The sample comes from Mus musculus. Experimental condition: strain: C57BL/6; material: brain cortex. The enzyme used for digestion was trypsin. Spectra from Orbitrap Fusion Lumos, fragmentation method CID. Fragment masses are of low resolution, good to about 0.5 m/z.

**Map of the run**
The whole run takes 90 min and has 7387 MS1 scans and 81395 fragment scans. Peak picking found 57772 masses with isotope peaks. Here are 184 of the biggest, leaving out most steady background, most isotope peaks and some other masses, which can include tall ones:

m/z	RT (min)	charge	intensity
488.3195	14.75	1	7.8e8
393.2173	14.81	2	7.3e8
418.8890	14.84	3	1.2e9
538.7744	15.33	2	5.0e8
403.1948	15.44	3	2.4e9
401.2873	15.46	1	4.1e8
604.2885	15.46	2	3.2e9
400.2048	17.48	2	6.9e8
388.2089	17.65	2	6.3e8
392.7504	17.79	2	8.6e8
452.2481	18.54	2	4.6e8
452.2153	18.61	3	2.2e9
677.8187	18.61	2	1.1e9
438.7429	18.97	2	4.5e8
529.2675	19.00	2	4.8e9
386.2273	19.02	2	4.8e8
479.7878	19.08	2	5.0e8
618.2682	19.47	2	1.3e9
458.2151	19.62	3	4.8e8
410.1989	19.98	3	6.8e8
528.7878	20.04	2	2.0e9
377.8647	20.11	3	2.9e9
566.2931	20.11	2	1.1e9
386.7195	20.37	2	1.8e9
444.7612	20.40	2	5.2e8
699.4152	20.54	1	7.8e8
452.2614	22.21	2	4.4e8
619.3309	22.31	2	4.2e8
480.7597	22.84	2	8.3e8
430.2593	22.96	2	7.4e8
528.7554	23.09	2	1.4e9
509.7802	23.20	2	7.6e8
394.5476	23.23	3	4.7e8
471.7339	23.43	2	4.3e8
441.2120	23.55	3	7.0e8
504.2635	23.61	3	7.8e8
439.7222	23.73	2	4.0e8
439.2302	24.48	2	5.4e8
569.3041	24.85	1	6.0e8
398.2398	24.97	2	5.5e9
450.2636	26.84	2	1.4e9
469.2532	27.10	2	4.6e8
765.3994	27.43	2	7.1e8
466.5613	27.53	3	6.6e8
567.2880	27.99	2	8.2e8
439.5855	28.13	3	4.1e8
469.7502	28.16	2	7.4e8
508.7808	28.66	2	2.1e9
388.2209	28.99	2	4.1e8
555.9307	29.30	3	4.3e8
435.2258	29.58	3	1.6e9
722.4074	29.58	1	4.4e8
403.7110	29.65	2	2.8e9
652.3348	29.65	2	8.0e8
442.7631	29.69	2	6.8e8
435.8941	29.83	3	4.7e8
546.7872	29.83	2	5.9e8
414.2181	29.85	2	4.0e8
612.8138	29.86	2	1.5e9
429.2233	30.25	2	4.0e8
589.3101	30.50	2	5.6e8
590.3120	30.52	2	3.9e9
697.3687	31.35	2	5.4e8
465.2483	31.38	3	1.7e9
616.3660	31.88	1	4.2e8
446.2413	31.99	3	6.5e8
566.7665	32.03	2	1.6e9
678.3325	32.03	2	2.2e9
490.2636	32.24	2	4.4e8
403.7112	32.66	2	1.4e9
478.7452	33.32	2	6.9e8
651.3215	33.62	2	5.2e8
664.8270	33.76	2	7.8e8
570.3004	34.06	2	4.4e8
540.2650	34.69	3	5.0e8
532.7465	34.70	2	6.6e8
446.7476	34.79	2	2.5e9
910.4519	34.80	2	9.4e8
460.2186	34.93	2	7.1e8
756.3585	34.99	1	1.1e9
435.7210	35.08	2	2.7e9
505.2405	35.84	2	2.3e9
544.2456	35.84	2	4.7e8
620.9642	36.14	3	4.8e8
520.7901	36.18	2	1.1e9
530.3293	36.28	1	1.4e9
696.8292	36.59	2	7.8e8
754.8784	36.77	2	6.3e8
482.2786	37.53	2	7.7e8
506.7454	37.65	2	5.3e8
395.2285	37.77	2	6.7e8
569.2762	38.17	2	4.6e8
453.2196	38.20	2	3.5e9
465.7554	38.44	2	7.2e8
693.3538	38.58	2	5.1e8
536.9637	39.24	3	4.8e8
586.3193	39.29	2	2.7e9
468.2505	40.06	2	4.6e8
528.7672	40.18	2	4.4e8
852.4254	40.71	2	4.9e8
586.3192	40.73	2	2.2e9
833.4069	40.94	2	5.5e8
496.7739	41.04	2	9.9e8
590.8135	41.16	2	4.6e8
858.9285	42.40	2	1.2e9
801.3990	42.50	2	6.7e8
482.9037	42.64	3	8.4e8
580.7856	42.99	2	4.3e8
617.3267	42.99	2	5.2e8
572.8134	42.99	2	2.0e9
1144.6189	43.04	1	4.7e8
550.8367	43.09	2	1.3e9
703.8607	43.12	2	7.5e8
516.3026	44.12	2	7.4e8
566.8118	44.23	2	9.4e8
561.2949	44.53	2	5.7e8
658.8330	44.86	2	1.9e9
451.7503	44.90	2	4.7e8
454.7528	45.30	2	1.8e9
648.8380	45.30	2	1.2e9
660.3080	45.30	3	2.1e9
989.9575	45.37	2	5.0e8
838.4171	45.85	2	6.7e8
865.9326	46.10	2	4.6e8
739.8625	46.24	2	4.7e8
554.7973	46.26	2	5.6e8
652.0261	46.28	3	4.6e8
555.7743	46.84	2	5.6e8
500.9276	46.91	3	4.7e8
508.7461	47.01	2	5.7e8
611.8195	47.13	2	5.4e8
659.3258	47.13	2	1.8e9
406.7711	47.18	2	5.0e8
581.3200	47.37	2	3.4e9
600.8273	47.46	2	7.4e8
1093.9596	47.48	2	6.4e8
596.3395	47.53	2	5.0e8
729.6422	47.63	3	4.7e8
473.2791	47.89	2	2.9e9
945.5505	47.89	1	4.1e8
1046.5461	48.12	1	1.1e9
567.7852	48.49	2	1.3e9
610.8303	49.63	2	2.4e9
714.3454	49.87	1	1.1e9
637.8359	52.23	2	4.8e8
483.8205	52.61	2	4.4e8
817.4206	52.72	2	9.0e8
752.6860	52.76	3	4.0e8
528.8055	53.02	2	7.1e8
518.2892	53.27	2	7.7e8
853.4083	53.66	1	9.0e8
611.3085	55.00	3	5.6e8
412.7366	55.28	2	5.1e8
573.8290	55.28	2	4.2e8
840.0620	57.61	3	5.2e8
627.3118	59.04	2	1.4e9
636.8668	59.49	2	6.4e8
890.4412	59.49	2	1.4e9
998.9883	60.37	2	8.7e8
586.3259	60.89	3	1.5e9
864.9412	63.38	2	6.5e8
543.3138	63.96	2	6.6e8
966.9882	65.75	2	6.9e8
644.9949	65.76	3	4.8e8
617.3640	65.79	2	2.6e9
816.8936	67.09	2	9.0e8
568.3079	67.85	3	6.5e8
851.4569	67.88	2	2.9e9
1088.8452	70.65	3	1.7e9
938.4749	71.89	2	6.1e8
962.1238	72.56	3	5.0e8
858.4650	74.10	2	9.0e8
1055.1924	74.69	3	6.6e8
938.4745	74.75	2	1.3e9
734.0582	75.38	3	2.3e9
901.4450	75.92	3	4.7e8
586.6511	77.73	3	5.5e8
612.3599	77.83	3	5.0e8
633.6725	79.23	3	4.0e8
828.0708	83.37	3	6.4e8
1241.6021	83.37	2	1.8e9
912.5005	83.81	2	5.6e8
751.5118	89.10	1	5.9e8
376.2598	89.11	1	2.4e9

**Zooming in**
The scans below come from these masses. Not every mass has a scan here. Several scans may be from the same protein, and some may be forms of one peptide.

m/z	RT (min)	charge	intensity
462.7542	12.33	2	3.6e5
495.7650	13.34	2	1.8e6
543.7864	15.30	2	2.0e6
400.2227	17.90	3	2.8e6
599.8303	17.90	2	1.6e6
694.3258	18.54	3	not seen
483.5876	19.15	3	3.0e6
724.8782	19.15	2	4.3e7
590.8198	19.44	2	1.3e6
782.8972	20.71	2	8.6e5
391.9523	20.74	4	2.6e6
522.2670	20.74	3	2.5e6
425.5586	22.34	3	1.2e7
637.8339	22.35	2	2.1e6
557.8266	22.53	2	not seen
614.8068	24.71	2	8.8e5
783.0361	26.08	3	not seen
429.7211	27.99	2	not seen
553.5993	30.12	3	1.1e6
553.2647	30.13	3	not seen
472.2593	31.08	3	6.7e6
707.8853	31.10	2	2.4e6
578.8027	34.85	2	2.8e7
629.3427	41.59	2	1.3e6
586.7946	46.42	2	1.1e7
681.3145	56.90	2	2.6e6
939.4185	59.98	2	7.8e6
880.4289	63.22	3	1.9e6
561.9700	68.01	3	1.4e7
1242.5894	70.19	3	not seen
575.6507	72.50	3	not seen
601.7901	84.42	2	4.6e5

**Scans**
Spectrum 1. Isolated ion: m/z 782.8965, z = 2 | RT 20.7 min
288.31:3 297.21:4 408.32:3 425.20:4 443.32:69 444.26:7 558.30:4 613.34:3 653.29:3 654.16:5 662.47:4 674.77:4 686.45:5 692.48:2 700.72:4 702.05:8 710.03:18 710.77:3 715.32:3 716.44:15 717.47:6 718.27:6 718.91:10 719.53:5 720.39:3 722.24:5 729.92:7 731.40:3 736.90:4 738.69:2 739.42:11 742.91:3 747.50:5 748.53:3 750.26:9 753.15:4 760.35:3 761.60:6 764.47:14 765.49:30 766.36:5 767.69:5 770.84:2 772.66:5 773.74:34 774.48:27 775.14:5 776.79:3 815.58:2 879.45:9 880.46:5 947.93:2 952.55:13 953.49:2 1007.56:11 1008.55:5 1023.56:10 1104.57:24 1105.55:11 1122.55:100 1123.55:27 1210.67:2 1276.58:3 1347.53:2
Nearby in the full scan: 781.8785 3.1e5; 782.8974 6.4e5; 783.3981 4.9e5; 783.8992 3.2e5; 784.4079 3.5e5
Identified fragments: y7++ (408.32); y4-H2O+ (425.20); y4+ (443.32); y4+ iso1 (444.26); y5+ (558.30); b5+ (613.34); y11++ (662.47); y6+ (686.45); b12++ (710.03); b6+ (750.26); precursor-H2O++ (773.74); y7+ (815.58); b7+ (879.45); b7+ iso1 (880.46); y8+ (952.55); y8+ iso1 (953.49); b8+ (1007.56); b8+ iso1 (1008.55); y9+ (1023.56); b9-H2O+ (1104.57); b9+ (1122.55); b9+ iso1 (1123.55); b11+ (1347.53)
Candidates, best first:
1) LQNWAHEKDPQAK	99%
Protein: Vacuolar protein sorting-associated protein 11 homolog (Vps11, Q91W86)

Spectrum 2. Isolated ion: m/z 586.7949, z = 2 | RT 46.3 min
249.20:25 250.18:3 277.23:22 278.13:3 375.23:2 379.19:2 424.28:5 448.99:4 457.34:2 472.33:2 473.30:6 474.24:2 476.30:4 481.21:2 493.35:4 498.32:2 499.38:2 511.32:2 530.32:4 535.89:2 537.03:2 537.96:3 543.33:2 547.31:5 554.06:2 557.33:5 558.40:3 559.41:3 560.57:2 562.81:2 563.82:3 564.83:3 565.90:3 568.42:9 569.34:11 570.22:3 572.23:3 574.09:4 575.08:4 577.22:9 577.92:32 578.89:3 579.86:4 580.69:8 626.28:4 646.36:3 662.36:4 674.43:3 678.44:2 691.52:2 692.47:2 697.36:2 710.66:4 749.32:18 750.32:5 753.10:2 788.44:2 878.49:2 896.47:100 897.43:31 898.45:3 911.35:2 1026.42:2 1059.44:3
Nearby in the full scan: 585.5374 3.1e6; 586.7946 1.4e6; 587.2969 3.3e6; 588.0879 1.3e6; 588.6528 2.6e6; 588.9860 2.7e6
Identified fragments: a2+ (249.20); b2+ (277.23); y3+ (375.23); b3+ (424.28); y4+ (476.30); b4-H2O+ (493.35); b4+ (511.32); y5+ (547.31); precursor-H2O++ (577.92); b5+ (626.28); y6+ (662.36); b6+ (697.36); y7+ (749.32); y7+ iso1 (750.32); y8-H2O+ (878.49); y8+ (896.47); y8+ iso1 (897.43); b9+ (1026.42); y9+ (1059.44)
Candidates, best first:
1) LYFSDATLDK	99%
Protein: Prolow-density lipoprotein receptor-related protein 1 (Lrp1, Q91ZX7)

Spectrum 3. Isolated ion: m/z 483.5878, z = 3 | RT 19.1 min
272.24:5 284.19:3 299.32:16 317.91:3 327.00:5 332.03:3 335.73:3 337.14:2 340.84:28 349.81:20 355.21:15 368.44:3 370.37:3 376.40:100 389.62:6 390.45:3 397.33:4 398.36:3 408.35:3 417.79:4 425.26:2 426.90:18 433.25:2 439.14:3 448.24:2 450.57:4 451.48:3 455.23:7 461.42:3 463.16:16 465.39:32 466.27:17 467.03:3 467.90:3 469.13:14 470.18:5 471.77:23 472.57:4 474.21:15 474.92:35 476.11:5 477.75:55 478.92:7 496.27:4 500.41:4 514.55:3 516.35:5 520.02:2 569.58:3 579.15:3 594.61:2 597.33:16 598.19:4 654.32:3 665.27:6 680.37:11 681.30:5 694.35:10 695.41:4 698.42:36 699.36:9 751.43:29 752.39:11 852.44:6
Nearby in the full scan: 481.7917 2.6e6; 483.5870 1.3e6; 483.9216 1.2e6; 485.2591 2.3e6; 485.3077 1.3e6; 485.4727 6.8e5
Identified fragments: y7++ or b6++ (299.32); b7++ (349.81); y9++ (376.40); y10++ or b9++ (426.90); b10++ (474.92); b5+ (496.27); y6+ (500.41); y7+ or b6+ (597.33); y8+ (654.32); b7-H2O+ or y15-H2O++ (680.37); b7+ (698.42); b7+ iso1 (699.36); y9+ (751.43); y9+ iso1 (752.39)
Candidates, best first:
1) APQAQTTPGPGPAGAK	90%

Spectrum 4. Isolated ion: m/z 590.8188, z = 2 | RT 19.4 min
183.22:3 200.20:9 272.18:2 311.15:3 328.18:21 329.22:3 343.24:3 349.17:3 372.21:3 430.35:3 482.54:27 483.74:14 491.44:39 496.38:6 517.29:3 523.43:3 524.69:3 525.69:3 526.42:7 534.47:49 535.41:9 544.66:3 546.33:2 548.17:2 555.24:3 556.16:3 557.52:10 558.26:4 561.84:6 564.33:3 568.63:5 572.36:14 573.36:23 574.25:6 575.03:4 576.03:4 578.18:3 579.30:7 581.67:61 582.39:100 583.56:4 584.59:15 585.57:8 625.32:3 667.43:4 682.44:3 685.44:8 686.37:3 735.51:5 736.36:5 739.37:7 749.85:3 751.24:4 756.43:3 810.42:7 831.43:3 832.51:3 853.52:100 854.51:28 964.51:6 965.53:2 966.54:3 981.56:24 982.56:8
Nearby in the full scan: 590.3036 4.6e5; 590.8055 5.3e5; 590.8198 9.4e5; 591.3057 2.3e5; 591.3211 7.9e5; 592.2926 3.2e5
Identified fragments: b2-NH3+ (183.22); b2+ (200.20); b3-NH3+ (311.15); b3+ (328.18); y3+ (343.24); y4+ (430.35); y10-H2O++ (482.54); y10++ (491.44); b5+ (496.38); y5+ (517.29); precursor-H2O++ (581.67); y7-H2O+ (667.43); y7+ (685.44); y7+ iso1 (686.37); y8+ (756.43); a9+ (810.42); y9+ (853.52); y9+ iso1 (854.51); y10-NH3+ (964.51); y10-NH3+ iso1 (965.53); y10+ (981.56); y10+ iso1 (982.56)
Candidates, best first:
1) AQQPAPASSPVK	99%
Protein: Myocardin-related transcription factor A (Mrtfa, Q8K4J6)

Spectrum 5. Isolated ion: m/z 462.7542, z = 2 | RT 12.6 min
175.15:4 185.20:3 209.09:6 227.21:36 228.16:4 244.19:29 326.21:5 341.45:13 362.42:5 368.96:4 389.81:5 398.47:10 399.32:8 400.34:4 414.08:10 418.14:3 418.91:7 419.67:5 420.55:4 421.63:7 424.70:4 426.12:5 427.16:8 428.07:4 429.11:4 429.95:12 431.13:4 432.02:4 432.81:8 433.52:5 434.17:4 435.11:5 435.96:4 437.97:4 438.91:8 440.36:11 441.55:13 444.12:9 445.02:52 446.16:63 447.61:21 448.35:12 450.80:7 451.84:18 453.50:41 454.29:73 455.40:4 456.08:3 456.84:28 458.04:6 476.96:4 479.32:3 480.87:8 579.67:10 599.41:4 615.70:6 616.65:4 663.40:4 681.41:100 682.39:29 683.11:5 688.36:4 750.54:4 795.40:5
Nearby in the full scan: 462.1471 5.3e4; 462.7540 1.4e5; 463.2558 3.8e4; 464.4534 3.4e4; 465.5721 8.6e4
Identified fragments: y1+ (175.15); b2-NH3+ (227.21); b2+ (244.19); y7++ or b3+ (341.45); precursor-H2O++ (453.50); y7+ (681.41); y7+ iso1 (682.39); b8+ (750.54)
Candidates, best first:
1) SRPPPAGSR	98%
Protein: Coiled-coil domain-containing protein 177 (Ccdc177, Q3UHB8)

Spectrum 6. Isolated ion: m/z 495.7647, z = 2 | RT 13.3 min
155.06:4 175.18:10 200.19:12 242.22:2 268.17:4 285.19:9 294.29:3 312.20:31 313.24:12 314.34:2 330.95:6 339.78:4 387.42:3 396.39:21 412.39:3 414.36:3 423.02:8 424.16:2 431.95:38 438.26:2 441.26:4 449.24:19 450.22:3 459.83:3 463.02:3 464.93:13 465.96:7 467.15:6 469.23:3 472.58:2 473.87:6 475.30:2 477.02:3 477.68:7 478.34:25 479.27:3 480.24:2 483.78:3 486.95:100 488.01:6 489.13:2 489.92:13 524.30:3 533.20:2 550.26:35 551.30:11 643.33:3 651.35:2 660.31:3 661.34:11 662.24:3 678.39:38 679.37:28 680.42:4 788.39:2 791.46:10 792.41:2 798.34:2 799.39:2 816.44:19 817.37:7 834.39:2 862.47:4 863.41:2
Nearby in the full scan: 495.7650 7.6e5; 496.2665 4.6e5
Identified fragments: y1+ (175.18); b3+ (200.19); a4+ (285.19); y2-H2O+ (294.29); y2+ (312.20); b4+ (313.24); y6++ (396.39); y7++ (431.95); b5+ (441.26); y3+ (449.24); y3+ iso1 (450.22); precursor-H2O++ (486.95); b6-H2O+ (524.30); y4+ (550.26); y4+ iso1 (551.30); a7+ (651.35); y5-H2O+ (660.31); b7-H2O+ or y5-NH3+ (661.34); y5+ (678.39); a8+ (788.39); y6+ (791.46); y6+ iso1 (792.41); b8-H2O+ (798.34); b8+ (816.44); b8+ iso1 (817.37); y7+ (862.47); y7+ iso1 (863.41)
Candidates, best first:
1) GAALQTHHR	99%
Protein: Cyclin-dependent kinase-like 5 (Cdkl5, Q3UTQ8)

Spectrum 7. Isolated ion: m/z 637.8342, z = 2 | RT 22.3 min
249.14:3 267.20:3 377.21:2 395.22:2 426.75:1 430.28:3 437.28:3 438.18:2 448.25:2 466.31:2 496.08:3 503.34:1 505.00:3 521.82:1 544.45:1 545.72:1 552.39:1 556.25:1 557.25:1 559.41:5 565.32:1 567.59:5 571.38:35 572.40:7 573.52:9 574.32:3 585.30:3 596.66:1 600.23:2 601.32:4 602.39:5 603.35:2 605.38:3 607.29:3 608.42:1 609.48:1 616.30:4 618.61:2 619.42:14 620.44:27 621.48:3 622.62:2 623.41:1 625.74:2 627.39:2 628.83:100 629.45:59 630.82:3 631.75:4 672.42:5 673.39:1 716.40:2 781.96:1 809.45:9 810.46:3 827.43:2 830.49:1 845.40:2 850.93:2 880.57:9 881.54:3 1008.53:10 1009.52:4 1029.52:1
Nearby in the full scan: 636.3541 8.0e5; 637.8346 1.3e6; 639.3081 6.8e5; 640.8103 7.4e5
Identified fragments: b2-H2O+ (249.14); b2+ (267.20); b3-H2O+ (377.21); b3+ (395.22); y4+ (430.28); y9++ (505.00); y5+ (559.41); y10++ (573.52); b5-H2O+ (585.30); precursor-H2O++ (628.83); y6+ (672.42); y6+ iso1 (673.39); y7+ (809.45); y7+ iso1 (810.46); y8+ (880.57); y8+ iso1 (881.54); y9+ (1008.53); y9+ iso1 (1009.52)
Candidates, best first:
1) EHQAHLEALAR	99%
Protein: Coiled-coil domain-containing protein 177 (Ccdc177, Q3UHB8)

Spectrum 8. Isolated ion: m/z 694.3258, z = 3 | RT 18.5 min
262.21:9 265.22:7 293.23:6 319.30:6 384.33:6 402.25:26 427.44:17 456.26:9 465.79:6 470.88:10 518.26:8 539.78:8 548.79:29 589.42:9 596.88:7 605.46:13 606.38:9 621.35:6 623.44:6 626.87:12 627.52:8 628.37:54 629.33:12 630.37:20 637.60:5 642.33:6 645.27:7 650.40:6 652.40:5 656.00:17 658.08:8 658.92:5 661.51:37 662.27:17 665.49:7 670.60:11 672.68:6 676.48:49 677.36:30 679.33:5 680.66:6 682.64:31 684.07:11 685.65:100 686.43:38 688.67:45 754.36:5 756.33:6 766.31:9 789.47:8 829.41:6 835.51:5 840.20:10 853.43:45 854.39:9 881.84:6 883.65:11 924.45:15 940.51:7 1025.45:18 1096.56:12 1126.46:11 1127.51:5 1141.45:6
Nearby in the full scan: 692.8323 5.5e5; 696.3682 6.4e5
Identified fragments: y2+ (262.21); y3+ (319.30); y8++ (427.44); y4+ (456.26); y9++ (470.88); y17+++ (589.42); y12++ (626.87); y6+ (642.33); y19+++ (656.00); y13-H2O++ (661.51); y13++ (670.60); precursor-H2O+++ (688.67); y7+ (756.33); y15++ (789.47); b8+ (829.41); y8-H2O+ (835.51); y16++ (840.20); y8+ (853.43); y8+ iso1 (854.39); b17++ (881.84); y17++ (883.65); y9+ (940.51); b11+ (1141.45)
Candidates, best first:
1) DSLSTHTSPSQSPNSVHGSR	99%
Protein: Rabenosyn-5 (Rbsn, Q80Y56)

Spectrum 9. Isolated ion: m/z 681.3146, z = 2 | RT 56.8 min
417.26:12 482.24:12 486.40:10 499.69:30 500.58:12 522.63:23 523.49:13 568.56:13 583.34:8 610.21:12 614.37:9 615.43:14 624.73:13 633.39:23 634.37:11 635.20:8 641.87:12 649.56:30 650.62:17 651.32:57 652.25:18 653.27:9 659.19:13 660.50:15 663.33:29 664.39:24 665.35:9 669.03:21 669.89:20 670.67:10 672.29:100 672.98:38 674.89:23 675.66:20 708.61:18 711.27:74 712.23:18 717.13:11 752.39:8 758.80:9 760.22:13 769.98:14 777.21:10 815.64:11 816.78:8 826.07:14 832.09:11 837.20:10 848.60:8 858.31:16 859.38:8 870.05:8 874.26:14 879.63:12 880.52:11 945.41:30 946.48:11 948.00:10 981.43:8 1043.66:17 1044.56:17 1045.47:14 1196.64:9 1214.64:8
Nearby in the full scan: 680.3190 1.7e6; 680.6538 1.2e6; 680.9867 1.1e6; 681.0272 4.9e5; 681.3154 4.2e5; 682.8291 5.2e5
Identified fragments: b4+ (417.26); y4+ (482.24); y5+ (610.21); b6+ (651.32); b6+ iso1 (652.25); precursor-H2O++ (672.29); y6+ (711.27); y6+ iso1 (712.23); b7+ (752.39); y7+ (858.31); y7+ iso1 (859.38); y8+ (945.41); y8+ iso1 (946.48); b9+ (981.43); b11+ (1196.64)
Candidates, best first:
1) SDTISFTQTSQF	99%
Protein: Excitatory amino acid transporter 3 (Slc1a1, P51906)

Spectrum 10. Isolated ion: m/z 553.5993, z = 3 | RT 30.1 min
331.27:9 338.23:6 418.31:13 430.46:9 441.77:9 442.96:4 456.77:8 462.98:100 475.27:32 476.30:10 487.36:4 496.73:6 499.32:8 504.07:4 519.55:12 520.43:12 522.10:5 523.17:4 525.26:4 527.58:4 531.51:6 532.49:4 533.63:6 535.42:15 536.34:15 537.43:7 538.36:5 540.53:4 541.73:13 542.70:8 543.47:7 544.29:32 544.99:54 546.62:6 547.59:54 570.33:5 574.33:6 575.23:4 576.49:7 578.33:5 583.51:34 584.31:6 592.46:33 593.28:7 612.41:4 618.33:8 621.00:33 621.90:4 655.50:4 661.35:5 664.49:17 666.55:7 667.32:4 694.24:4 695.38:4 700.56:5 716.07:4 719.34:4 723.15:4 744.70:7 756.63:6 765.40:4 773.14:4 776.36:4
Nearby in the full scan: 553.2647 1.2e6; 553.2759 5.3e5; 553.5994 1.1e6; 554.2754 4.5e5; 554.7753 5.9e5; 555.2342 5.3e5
Identified fragments: y3+ (331.27); y4+ (418.31); b8++ (441.77); y5+ (475.27); y5+ iso1 (476.30); precursor-H2O+++ (547.59); y6+ (574.33); b11-H2O++ (583.51); b11++ (592.46); b12++ (621.00); y7+ (661.35); b13++ (664.49); b7+ (719.34); y8+ (776.36)
Candidates, best first:
1) RAETFGGYDSVGSPSK selected as M+1	99%
Protein: Rho guanine nucleotide exchange factor 18 (Arhgef18, Q6P9R4)

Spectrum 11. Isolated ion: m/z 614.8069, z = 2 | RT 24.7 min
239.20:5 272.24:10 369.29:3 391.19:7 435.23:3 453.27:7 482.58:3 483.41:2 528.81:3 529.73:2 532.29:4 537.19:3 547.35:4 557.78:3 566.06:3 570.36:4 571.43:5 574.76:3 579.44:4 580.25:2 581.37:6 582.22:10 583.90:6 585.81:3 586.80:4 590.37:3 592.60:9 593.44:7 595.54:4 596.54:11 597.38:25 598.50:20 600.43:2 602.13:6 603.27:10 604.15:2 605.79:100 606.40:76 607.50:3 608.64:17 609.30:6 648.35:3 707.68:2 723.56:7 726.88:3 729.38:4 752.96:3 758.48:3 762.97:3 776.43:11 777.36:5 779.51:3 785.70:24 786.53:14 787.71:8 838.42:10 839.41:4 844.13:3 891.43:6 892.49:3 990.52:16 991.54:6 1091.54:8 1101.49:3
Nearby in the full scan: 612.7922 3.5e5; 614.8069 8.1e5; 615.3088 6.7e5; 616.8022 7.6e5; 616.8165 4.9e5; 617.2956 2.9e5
Identified fragments: b2+ (239.20); y4+ (391.19); b4-H2O+ (435.23); b4+ (453.27); y5+ (547.35); b5+ (581.37); precursor-H2O++ (605.79); y6+ (648.35); y7-H2O+ (758.48); y7+ (776.43); y7+ iso1 (777.36); b7+ (838.42); b7+ iso1 (839.41); y8+ (891.43); y8+ iso1 (892.49); y9+ (990.52); y9+ iso1 (991.54); y10+ (1091.54)
Candidates, best first:
1) HTVDQTRPGAF	99%
Protein: Prolow-density lipoprotein receptor-related protein 1 (Lrp1, Q91ZX7)

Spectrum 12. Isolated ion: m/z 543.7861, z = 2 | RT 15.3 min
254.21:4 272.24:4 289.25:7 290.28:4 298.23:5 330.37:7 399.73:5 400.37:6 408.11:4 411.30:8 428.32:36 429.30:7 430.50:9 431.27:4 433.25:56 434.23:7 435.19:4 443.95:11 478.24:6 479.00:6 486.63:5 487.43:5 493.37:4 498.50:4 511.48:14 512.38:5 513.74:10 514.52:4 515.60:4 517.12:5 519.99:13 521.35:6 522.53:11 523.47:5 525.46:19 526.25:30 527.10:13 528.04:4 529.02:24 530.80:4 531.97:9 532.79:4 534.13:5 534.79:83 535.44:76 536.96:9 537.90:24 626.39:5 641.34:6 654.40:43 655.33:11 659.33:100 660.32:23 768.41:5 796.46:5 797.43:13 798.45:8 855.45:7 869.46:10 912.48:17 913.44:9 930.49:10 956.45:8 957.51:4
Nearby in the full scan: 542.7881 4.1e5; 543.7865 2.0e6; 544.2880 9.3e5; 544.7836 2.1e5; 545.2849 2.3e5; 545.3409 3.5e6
Identified fragments: b3-H2O+ (254.21); b3+ (272.24); a4+ (400.37); b4-NH3+ (411.30); b4+ (428.32); b4+ iso1 (429.30); y5+ (433.25); y5+ iso1 (434.23); y9++ (443.95); b5+ (525.46); precursor-H2O++ (534.79); a6+ (626.39); y7-H2O+ (641.34); b6+ (654.40); b6+ iso1 (655.33); y7+ (659.33); y7+ iso1 (660.32); b8+ (768.41); y8-H2O+ (797.43); b9+ (855.45); y9-NH3+ (869.46); b10+ (912.48); b10+ iso1 (913.44); y10-NH3+ (956.45); y10-NH3+ iso1 (957.51)
Candidates, best first:
1) LSARPEGGSGR	99%
Protein: F-box only protein 41 (Fbxo41, Q6NS60)

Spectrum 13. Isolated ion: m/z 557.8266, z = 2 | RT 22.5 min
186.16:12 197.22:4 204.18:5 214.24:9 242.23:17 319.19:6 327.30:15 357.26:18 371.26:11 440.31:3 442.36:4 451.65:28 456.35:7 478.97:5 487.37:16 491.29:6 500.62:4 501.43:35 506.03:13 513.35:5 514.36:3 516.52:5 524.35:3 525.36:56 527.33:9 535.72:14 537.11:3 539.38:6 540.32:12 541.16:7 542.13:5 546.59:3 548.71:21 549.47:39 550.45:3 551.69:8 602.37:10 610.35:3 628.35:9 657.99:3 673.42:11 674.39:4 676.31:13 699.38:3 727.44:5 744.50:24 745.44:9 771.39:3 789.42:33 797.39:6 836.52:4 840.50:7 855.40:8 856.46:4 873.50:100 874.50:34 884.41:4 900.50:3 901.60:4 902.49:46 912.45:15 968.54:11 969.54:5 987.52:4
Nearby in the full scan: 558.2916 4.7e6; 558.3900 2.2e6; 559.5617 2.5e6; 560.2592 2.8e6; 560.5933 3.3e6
Identified fragments: a2+ (214.24); b2+ (242.23); b3+ (371.26); b4+ (442.36); y4+ (487.37); y9++ (501.43); b5+ (513.35); precursor-H2O++ (548.71); y5+ (602.37); b6-H2O+ (610.35); b6+ (628.35); y6+ (673.42); y6+ iso1 (674.39); y7+ (744.50); y7+ iso1 (745.44); b8+ (840.50); y8-H2O+ (855.40); y8+ (873.50); y8+ iso1 (874.50); b9+ (968.54); b9+ iso1 (969.54)
Candidates, best first:
1) IKEAADVIQK	99%
Protein: Exocyst complex component 5 (Exoc5, Q3TPX4)

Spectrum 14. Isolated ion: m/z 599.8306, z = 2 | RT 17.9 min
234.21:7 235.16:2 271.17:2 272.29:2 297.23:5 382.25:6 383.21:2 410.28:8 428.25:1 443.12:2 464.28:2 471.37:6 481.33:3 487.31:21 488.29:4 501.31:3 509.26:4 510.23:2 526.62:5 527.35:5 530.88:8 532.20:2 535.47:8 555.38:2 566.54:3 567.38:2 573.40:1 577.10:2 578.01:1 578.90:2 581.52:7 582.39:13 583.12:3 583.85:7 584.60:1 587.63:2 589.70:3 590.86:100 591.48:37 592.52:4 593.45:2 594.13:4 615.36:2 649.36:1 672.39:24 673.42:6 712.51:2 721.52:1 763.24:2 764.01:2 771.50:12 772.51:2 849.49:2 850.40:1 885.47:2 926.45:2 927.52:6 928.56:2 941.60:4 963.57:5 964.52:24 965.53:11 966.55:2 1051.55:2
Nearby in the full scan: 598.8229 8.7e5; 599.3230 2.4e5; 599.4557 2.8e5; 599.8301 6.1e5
Identified fragments: b3-H2O+ (297.23); b4-H2O+ (410.28); y9++ (471.37); y4+ (487.31); y4+ iso1 (488.29); b5-H2O+ (509.26); b5+ (527.35); y10++ (535.47); precursor-H2O++ (590.86); y5+ (615.36); y6+ (672.39); y6+ iso1 (673.42); b7+ (712.51); y7+ (771.50); y7+ iso1 (772.51); y9+ (941.60)
Candidates, best first:
1) EQGLVGKPSQR	99%
Protein: Voltage-dependent L-type calcium channel subunit alpha-1C (Cacna1c, Q01815)

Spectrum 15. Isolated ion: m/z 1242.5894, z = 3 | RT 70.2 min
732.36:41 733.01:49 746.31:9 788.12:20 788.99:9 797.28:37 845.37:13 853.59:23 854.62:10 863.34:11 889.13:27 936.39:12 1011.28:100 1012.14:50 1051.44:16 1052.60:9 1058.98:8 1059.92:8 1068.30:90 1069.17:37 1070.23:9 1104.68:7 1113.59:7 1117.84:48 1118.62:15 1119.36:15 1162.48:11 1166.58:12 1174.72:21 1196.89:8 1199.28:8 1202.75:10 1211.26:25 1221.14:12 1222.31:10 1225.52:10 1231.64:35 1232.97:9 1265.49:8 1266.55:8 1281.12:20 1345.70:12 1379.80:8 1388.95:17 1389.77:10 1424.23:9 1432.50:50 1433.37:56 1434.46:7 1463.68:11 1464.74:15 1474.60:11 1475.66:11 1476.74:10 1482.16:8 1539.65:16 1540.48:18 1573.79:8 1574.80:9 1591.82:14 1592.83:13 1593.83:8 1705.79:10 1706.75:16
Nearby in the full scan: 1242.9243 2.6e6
Identified fragments: y13++ (732.36); y14++ (797.28); y15++ (853.59); y16++ (889.13); y8+ (936.39); y18++ (1011.28); y9+ (1051.44); y9+ iso1 (1052.60); y19++ (1068.30); y20++ (1117.84); y21++ (1174.72); y22++ (1231.64); y11+ (1265.49); y11+ iso1 (1266.55); y23++ or b23++ (1281.12); y24++ (1345.70); y26++ (1432.50); y13+ (1463.68); y27++ (1482.16); y28++ (1539.65); y15+ (1705.79)
Candidates, best first:
1) ELEQM[Oxidation]DVSSEVNIVN[Deamidated]PFALEPTTLDNEDSDTKK selected as M+1	70%
2) ELEQM[Oxidation]DVSSEVN[Deamidated]IVNPFALEPTTLDNEDSDTKK selected as M+1	15%
Protein: Excitatory amino acid transporter 3 (Slc1a1, P51906)

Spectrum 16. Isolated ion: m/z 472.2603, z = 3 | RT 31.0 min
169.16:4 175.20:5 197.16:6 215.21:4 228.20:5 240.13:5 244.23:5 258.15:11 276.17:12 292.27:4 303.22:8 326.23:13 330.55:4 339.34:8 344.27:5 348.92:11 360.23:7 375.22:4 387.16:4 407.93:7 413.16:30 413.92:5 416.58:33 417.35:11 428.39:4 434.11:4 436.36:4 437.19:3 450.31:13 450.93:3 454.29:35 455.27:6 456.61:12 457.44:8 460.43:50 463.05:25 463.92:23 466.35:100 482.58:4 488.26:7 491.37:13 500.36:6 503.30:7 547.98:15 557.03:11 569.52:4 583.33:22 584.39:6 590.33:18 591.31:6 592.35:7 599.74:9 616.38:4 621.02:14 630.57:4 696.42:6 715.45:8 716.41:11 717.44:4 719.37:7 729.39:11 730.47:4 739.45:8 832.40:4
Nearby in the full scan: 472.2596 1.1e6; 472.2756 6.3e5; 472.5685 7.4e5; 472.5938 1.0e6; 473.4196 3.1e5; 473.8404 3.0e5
Identified fragments: y1+ (175.20); b2-H2O+ (240.13); b2+ (258.15); y2+ (303.22); b6++ (348.92); y6++ (360.23); b3+ (387.16); b7++ (413.16); y7++ (416.58); b8++ (456.61); b9-H2O++ (491.37); b9++ (500.36); y4+ (503.30); b10-H2O++ (547.98); b10++ (557.03); b5+ (583.33); b5+ iso1 (584.39); y5+ (590.33); y5+ iso1 (591.31); b11++ or y11-H2O++ (621.02); b6+ (696.42); y6+ (719.37); y7+ (832.40)
Candidates, best first:
1) RTEPVLESSLQR	99%
Protein: Traf2 and NCK-interacting protein kinase (Tnik, P83510)

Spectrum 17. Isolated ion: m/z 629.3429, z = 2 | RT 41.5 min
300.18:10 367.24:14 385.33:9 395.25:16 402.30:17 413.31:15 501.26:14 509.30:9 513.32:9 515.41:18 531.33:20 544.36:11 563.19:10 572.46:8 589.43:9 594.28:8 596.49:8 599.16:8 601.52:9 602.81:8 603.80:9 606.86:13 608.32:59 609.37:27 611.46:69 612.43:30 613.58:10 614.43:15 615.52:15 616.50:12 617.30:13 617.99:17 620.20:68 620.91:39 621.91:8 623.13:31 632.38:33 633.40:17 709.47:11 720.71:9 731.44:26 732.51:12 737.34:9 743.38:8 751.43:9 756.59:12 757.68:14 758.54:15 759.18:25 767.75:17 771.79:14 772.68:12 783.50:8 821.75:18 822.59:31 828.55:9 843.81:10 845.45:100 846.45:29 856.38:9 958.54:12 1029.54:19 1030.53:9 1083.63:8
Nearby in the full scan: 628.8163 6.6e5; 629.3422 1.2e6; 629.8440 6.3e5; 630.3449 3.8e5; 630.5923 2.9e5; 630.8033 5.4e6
Identified fragments: b3+ (300.18); a4+ or y3-NH3+ (385.33); b4-H2O+ (395.25); y3+ (402.30); b4+ (413.31); b5-H2O+ (509.30); y4-H2O+ (513.32); y9++ (515.41); y4+ (531.33); b6-H2O+ (608.32); precursor-H2O++ (620.20); y5+ (632.38); y5+ iso1 (633.40); b7-H2O+ (709.47); y6+ (731.44); y6+ iso1 (732.51); y7+ (845.45); y7+ iso1 (846.45); y8+ (958.54); y9+ (1029.54); y9+ iso1 (1030.53); b10+ (1083.63)
Candidates, best first:
1) EVAINVTENIR	99%
Protein: Brain and acute leukemia cytoplasmic protein (Baalc, Q8VHV1)

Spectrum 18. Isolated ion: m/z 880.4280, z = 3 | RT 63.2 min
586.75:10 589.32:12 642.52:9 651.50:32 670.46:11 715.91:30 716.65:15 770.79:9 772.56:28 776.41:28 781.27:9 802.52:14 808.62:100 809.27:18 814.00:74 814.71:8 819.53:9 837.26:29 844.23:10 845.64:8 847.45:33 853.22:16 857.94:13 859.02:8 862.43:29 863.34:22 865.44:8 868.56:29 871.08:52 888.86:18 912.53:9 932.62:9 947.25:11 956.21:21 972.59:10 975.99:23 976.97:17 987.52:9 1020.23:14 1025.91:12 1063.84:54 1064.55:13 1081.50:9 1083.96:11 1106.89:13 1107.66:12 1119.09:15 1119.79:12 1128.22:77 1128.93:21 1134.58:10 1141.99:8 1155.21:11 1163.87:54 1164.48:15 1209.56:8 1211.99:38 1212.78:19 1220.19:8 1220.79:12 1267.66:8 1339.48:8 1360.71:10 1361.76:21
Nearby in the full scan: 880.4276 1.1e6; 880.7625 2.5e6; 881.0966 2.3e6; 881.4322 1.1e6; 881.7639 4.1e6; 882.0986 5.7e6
Identified fragments: y5+ (589.32); y11++ (651.50); y12++ (715.91); y13++ (772.56); y7+ (802.52); y21+++ (814.00); y14++ (837.26); b8-H2O+ (862.43); y8-H2O+ (912.53); y16++ (956.21); y17++ (1020.23); b18++ (1025.91); y18++ (1063.84); y19++ (1128.22); y20++ (1163.87); b11+ (1209.56); y21++ (1220.19)
Candidates, best first:
1) AELAESKC[Trioxidation]SELEEELKNVTNNLK	85%
Protein: Tropomyosin alpha-3 chain (Tpm3, P21107)

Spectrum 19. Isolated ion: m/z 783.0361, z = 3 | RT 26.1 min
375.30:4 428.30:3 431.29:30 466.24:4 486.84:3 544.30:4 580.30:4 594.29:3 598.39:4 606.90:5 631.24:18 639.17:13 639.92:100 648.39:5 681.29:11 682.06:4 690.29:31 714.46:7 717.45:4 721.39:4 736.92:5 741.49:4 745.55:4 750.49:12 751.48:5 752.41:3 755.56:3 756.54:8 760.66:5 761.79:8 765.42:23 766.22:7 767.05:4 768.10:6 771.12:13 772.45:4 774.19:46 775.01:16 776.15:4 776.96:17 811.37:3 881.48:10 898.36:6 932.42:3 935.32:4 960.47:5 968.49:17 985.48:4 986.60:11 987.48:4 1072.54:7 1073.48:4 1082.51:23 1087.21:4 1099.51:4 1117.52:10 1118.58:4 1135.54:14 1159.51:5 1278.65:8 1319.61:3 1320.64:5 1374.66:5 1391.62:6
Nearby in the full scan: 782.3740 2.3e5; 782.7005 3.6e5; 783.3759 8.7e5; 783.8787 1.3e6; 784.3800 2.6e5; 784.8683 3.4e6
Identified fragments: y3+ (375.30); b3+ (428.30); b9++ (486.84); y5-NH3+ (544.30); y11++ (580.30); b12++ (594.29); y6-NH3+ (631.24); y6+ (648.39); b14++ (681.29); b7+ (756.54); precursor-H2O+++ (776.96); y7+ (811.37); y8-NH3+ (881.48); y8+ (898.36); y9-NH3+ (968.49); y9+ (985.48); b20++ (986.60); y10+ (1072.54); y10+ iso1 (1073.48); y11+ (1159.51); y14+ (1374.66)
Candidates, best first:
1) RRDGALSSESGASSSSYSGESLR selected as M+1	99%
Protein: Coiled-coil domain-containing protein 177 (Ccdc177, Q3UHB8)

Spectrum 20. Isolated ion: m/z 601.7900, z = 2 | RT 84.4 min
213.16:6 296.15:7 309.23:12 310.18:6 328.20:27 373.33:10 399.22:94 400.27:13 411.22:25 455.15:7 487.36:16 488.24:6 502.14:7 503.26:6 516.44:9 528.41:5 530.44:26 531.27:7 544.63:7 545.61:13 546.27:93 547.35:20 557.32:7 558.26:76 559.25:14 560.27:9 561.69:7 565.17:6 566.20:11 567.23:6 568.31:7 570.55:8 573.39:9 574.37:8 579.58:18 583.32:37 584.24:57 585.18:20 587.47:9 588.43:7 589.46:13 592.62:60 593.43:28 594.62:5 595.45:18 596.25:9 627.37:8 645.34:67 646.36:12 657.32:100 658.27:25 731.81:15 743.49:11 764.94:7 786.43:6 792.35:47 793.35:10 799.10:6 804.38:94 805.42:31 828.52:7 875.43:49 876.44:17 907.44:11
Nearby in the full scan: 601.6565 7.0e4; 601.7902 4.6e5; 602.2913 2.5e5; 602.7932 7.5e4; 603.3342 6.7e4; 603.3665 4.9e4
Identified fragments: y2-H2O+ (213.16); b3+ (296.15); y3+ (328.20); y4+ (399.22); y4+ iso1 (400.27); b4+ (411.22); y5+ (546.27); y5+ iso1 (547.35); b5+ (558.26); b5+ iso1 (559.25); precursor-H2O++ (592.62); y6-H2O+ (627.37); y6+ (645.34); y6+ iso1 (646.36); b6+ (657.32); b6+ iso1 (658.27); b7-H2O+ (786.43); y7+ (792.35); y7+ iso1 (793.35); b7+ (804.38); b7+ iso1 (805.42); b8+ (875.43); b8+ iso1 (876.44); y8+ (907.44)
Candidates, best first:
1) [Gln->pyro-Glu]-QALDFVFAPDP	99%
Protein: Aspartate beta-hydroxylase domain-containing protein 1 (Asphd1, Q2TA57)

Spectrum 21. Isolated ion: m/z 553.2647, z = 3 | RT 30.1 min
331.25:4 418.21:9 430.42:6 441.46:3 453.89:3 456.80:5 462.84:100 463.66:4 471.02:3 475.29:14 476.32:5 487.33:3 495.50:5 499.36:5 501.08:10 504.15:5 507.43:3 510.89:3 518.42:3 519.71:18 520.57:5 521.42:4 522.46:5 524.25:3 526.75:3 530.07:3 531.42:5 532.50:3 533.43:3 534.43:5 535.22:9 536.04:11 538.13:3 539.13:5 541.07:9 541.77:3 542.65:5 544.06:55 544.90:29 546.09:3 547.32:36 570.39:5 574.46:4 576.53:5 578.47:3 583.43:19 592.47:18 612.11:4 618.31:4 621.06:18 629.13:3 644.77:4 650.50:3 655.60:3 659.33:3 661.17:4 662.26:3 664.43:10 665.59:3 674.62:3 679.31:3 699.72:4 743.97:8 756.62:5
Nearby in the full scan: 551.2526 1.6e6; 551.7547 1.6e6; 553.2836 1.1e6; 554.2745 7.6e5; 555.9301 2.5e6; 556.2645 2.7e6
Identified fragments: y4+ (418.21); y5+ (475.29); y5+ iso1 (476.32); precursor-H2O+++ (547.32); b11-H2O++ (583.43); b11++ (592.47); b12++ (621.06); b13++ (664.43)
Candidates, best first:
1) RAETFGGYDSVGSPSK	98%
Protein: Rho guanine nucleotide exchange factor 18 (Arhgef18, Q6P9R4)

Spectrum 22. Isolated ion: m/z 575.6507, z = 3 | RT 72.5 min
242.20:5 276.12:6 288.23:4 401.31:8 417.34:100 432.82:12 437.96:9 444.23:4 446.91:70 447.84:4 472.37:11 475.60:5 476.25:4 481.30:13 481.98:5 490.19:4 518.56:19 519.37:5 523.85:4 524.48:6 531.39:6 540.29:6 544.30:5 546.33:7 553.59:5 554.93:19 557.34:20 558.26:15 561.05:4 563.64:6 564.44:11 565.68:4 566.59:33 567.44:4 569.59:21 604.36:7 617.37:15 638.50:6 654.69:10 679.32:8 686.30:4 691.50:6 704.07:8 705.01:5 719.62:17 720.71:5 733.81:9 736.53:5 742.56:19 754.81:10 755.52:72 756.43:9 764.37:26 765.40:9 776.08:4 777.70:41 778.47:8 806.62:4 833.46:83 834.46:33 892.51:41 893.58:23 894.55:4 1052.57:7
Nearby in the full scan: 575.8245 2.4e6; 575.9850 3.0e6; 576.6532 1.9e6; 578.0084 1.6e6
Identified fragments: b2+ (242.20); y2+ (288.23); y3+ (401.31); y7++ (417.34); b7-H2O++ (437.96); b7++ (446.91); y8-H2O++ (472.37); y8++ (481.30); b9++ (523.85); y9++ (554.93); y4+ (564.44); y10++ (604.36); b5+ (617.37); y5+ (679.32); b12++ (719.62); y12++ (742.56); b6+ (764.37); b6+ iso1 (765.40); b13++ (776.08); y13++ (806.62); y7+ (833.46); y7+ iso1 (834.46); b7+ (892.51); b7+ iso1 (893.58)
Candidates, best first:
1) LKFEVFQPGDYIIR	99%
Protein: Potassium/sodium hyperpolarization-activated cyclic nucleotide-gated channel 2 (Hcn2, O88703)

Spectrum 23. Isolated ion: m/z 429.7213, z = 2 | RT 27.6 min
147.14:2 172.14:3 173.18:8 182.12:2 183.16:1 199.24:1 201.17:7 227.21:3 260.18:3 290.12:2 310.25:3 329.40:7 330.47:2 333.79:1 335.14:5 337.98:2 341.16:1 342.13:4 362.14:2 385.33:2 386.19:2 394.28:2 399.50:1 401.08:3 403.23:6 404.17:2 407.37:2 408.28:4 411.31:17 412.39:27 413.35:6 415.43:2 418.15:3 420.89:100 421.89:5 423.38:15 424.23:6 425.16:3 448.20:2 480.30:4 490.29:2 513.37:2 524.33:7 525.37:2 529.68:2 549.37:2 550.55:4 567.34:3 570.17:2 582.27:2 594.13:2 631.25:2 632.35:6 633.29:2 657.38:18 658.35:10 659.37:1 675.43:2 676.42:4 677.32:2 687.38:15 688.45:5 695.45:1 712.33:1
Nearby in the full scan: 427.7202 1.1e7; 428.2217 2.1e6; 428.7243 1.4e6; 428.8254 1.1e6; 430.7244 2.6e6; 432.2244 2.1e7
Identified fragments: b2+ (172.14); y2+ (310.25); b3+ (335.14); y3+ (411.31); precursor-H2O++ (420.89); y4+ (524.33); y4+ iso1 (525.37); b5+ (549.37); y5+ (687.38); y5+ iso1 (688.45)
Candidates, best first:
1) GNYITYK	99%
Protein: Voltage-dependent L-type calcium channel subunit alpha-1C (Cacna1c, Q01815)

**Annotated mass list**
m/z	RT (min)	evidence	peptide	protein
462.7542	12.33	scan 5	SRPPPAGSR	Ccdc177
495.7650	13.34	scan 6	GAALQTHHR	Cdkl5
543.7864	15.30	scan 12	LSARPEGGSGR	Fbxo41
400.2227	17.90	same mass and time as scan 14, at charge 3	EQGLVGKPSQR	Cacna1c
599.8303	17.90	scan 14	EQGLVGKPSQR	Cacna1c
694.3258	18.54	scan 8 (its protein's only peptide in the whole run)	DSLSTHTSPSQSPNSVHGSR	Rbsn (rests on one peptide)
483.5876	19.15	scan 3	APQAQTTPGPGPAGAK	-
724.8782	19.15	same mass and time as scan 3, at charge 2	APQAQTTPGPGPAGAK	-
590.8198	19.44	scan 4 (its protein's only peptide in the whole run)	AQQPAPASSPVK	Mrtfa (rests on one peptide)
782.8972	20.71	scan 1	LQNWAHEKDPQAK	Vps11
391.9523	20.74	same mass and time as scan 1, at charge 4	LQNWAHEKDPQAK	Vps11
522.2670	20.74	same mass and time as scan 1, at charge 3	LQNWAHEKDPQAK	Vps11
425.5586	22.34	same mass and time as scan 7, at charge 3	EHQAHLEALAR	Ccdc177
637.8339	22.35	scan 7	EHQAHLEALAR	Ccdc177
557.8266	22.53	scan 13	IKEAADVIQK	Exoc5
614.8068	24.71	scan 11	HTVDQTRPGAF	Lrp1
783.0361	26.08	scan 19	RRDGALSSESGASSSSYSGESLR selected as M+1	Ccdc177
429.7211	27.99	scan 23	GNYITYK	Cacna1c
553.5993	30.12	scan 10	RAETFGGYDSVGSPSK selected as M+1	Arhgef18
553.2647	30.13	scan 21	RAETFGGYDSVGSPSK	Arhgef18
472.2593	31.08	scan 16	RTEPVLESSLQR	Tnik
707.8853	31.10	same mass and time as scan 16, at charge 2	RTEPVLESSLQR	Tnik
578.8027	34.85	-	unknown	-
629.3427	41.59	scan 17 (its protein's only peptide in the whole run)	EVAINVTENIR	Baalc (rests on one peptide)
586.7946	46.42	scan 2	LYFSDATLDK	Lrp1
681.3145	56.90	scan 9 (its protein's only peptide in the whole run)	SDTISFTQTSQF	Slc1a1 (rests on one peptide)
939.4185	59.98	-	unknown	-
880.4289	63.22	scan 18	AELAESKC[Trioxidation]SELEEELKNVTNNLK	Tpm3
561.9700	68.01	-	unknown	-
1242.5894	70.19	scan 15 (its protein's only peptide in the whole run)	ELEQM[Oxidation]DVSSEVNIVN[Deamidated]PFALEPTTLDNEDSDTKK selected as M+1 (uncertain)	Slc1a1 (rests on one peptide)
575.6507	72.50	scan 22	LKFEVFQPGDYIIR	Hcn2
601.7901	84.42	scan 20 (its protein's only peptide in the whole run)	[Gln->pyro-Glu]-QALDFVFAPDP	Asphd1 (rests on one peptide)

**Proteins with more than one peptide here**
- Scans 2 and 11: 2 peptides of Prolow-density lipoprotein receptor-related protein 1 (Lrp1, Q91ZX7). These scans cover residues 2311-2321 and 2392-2401 of its 4545 residues.
- Scans 5, 7 and 19: 3 peptides of Coiled-coil domain-containing protein 177 (Ccdc177, Q3UHB8). These scans cover residues 216-224, 238-260 and 579-589 of its 706 residues.
- Scans 9 and 15: 2 peptides of Excitatory amino acid transporter 3 (Slc1a1, P51906). These scans cover residues 468-500 and 512-523 of its 523 residues.
- Scans 14 and 23: 2 peptides of Voltage-dependent L-type calcium channel subunit alpha-1C (Cacna1c, Q01815). These scans cover residues 1071-1077 and 1636-1646 of its 2139 residues.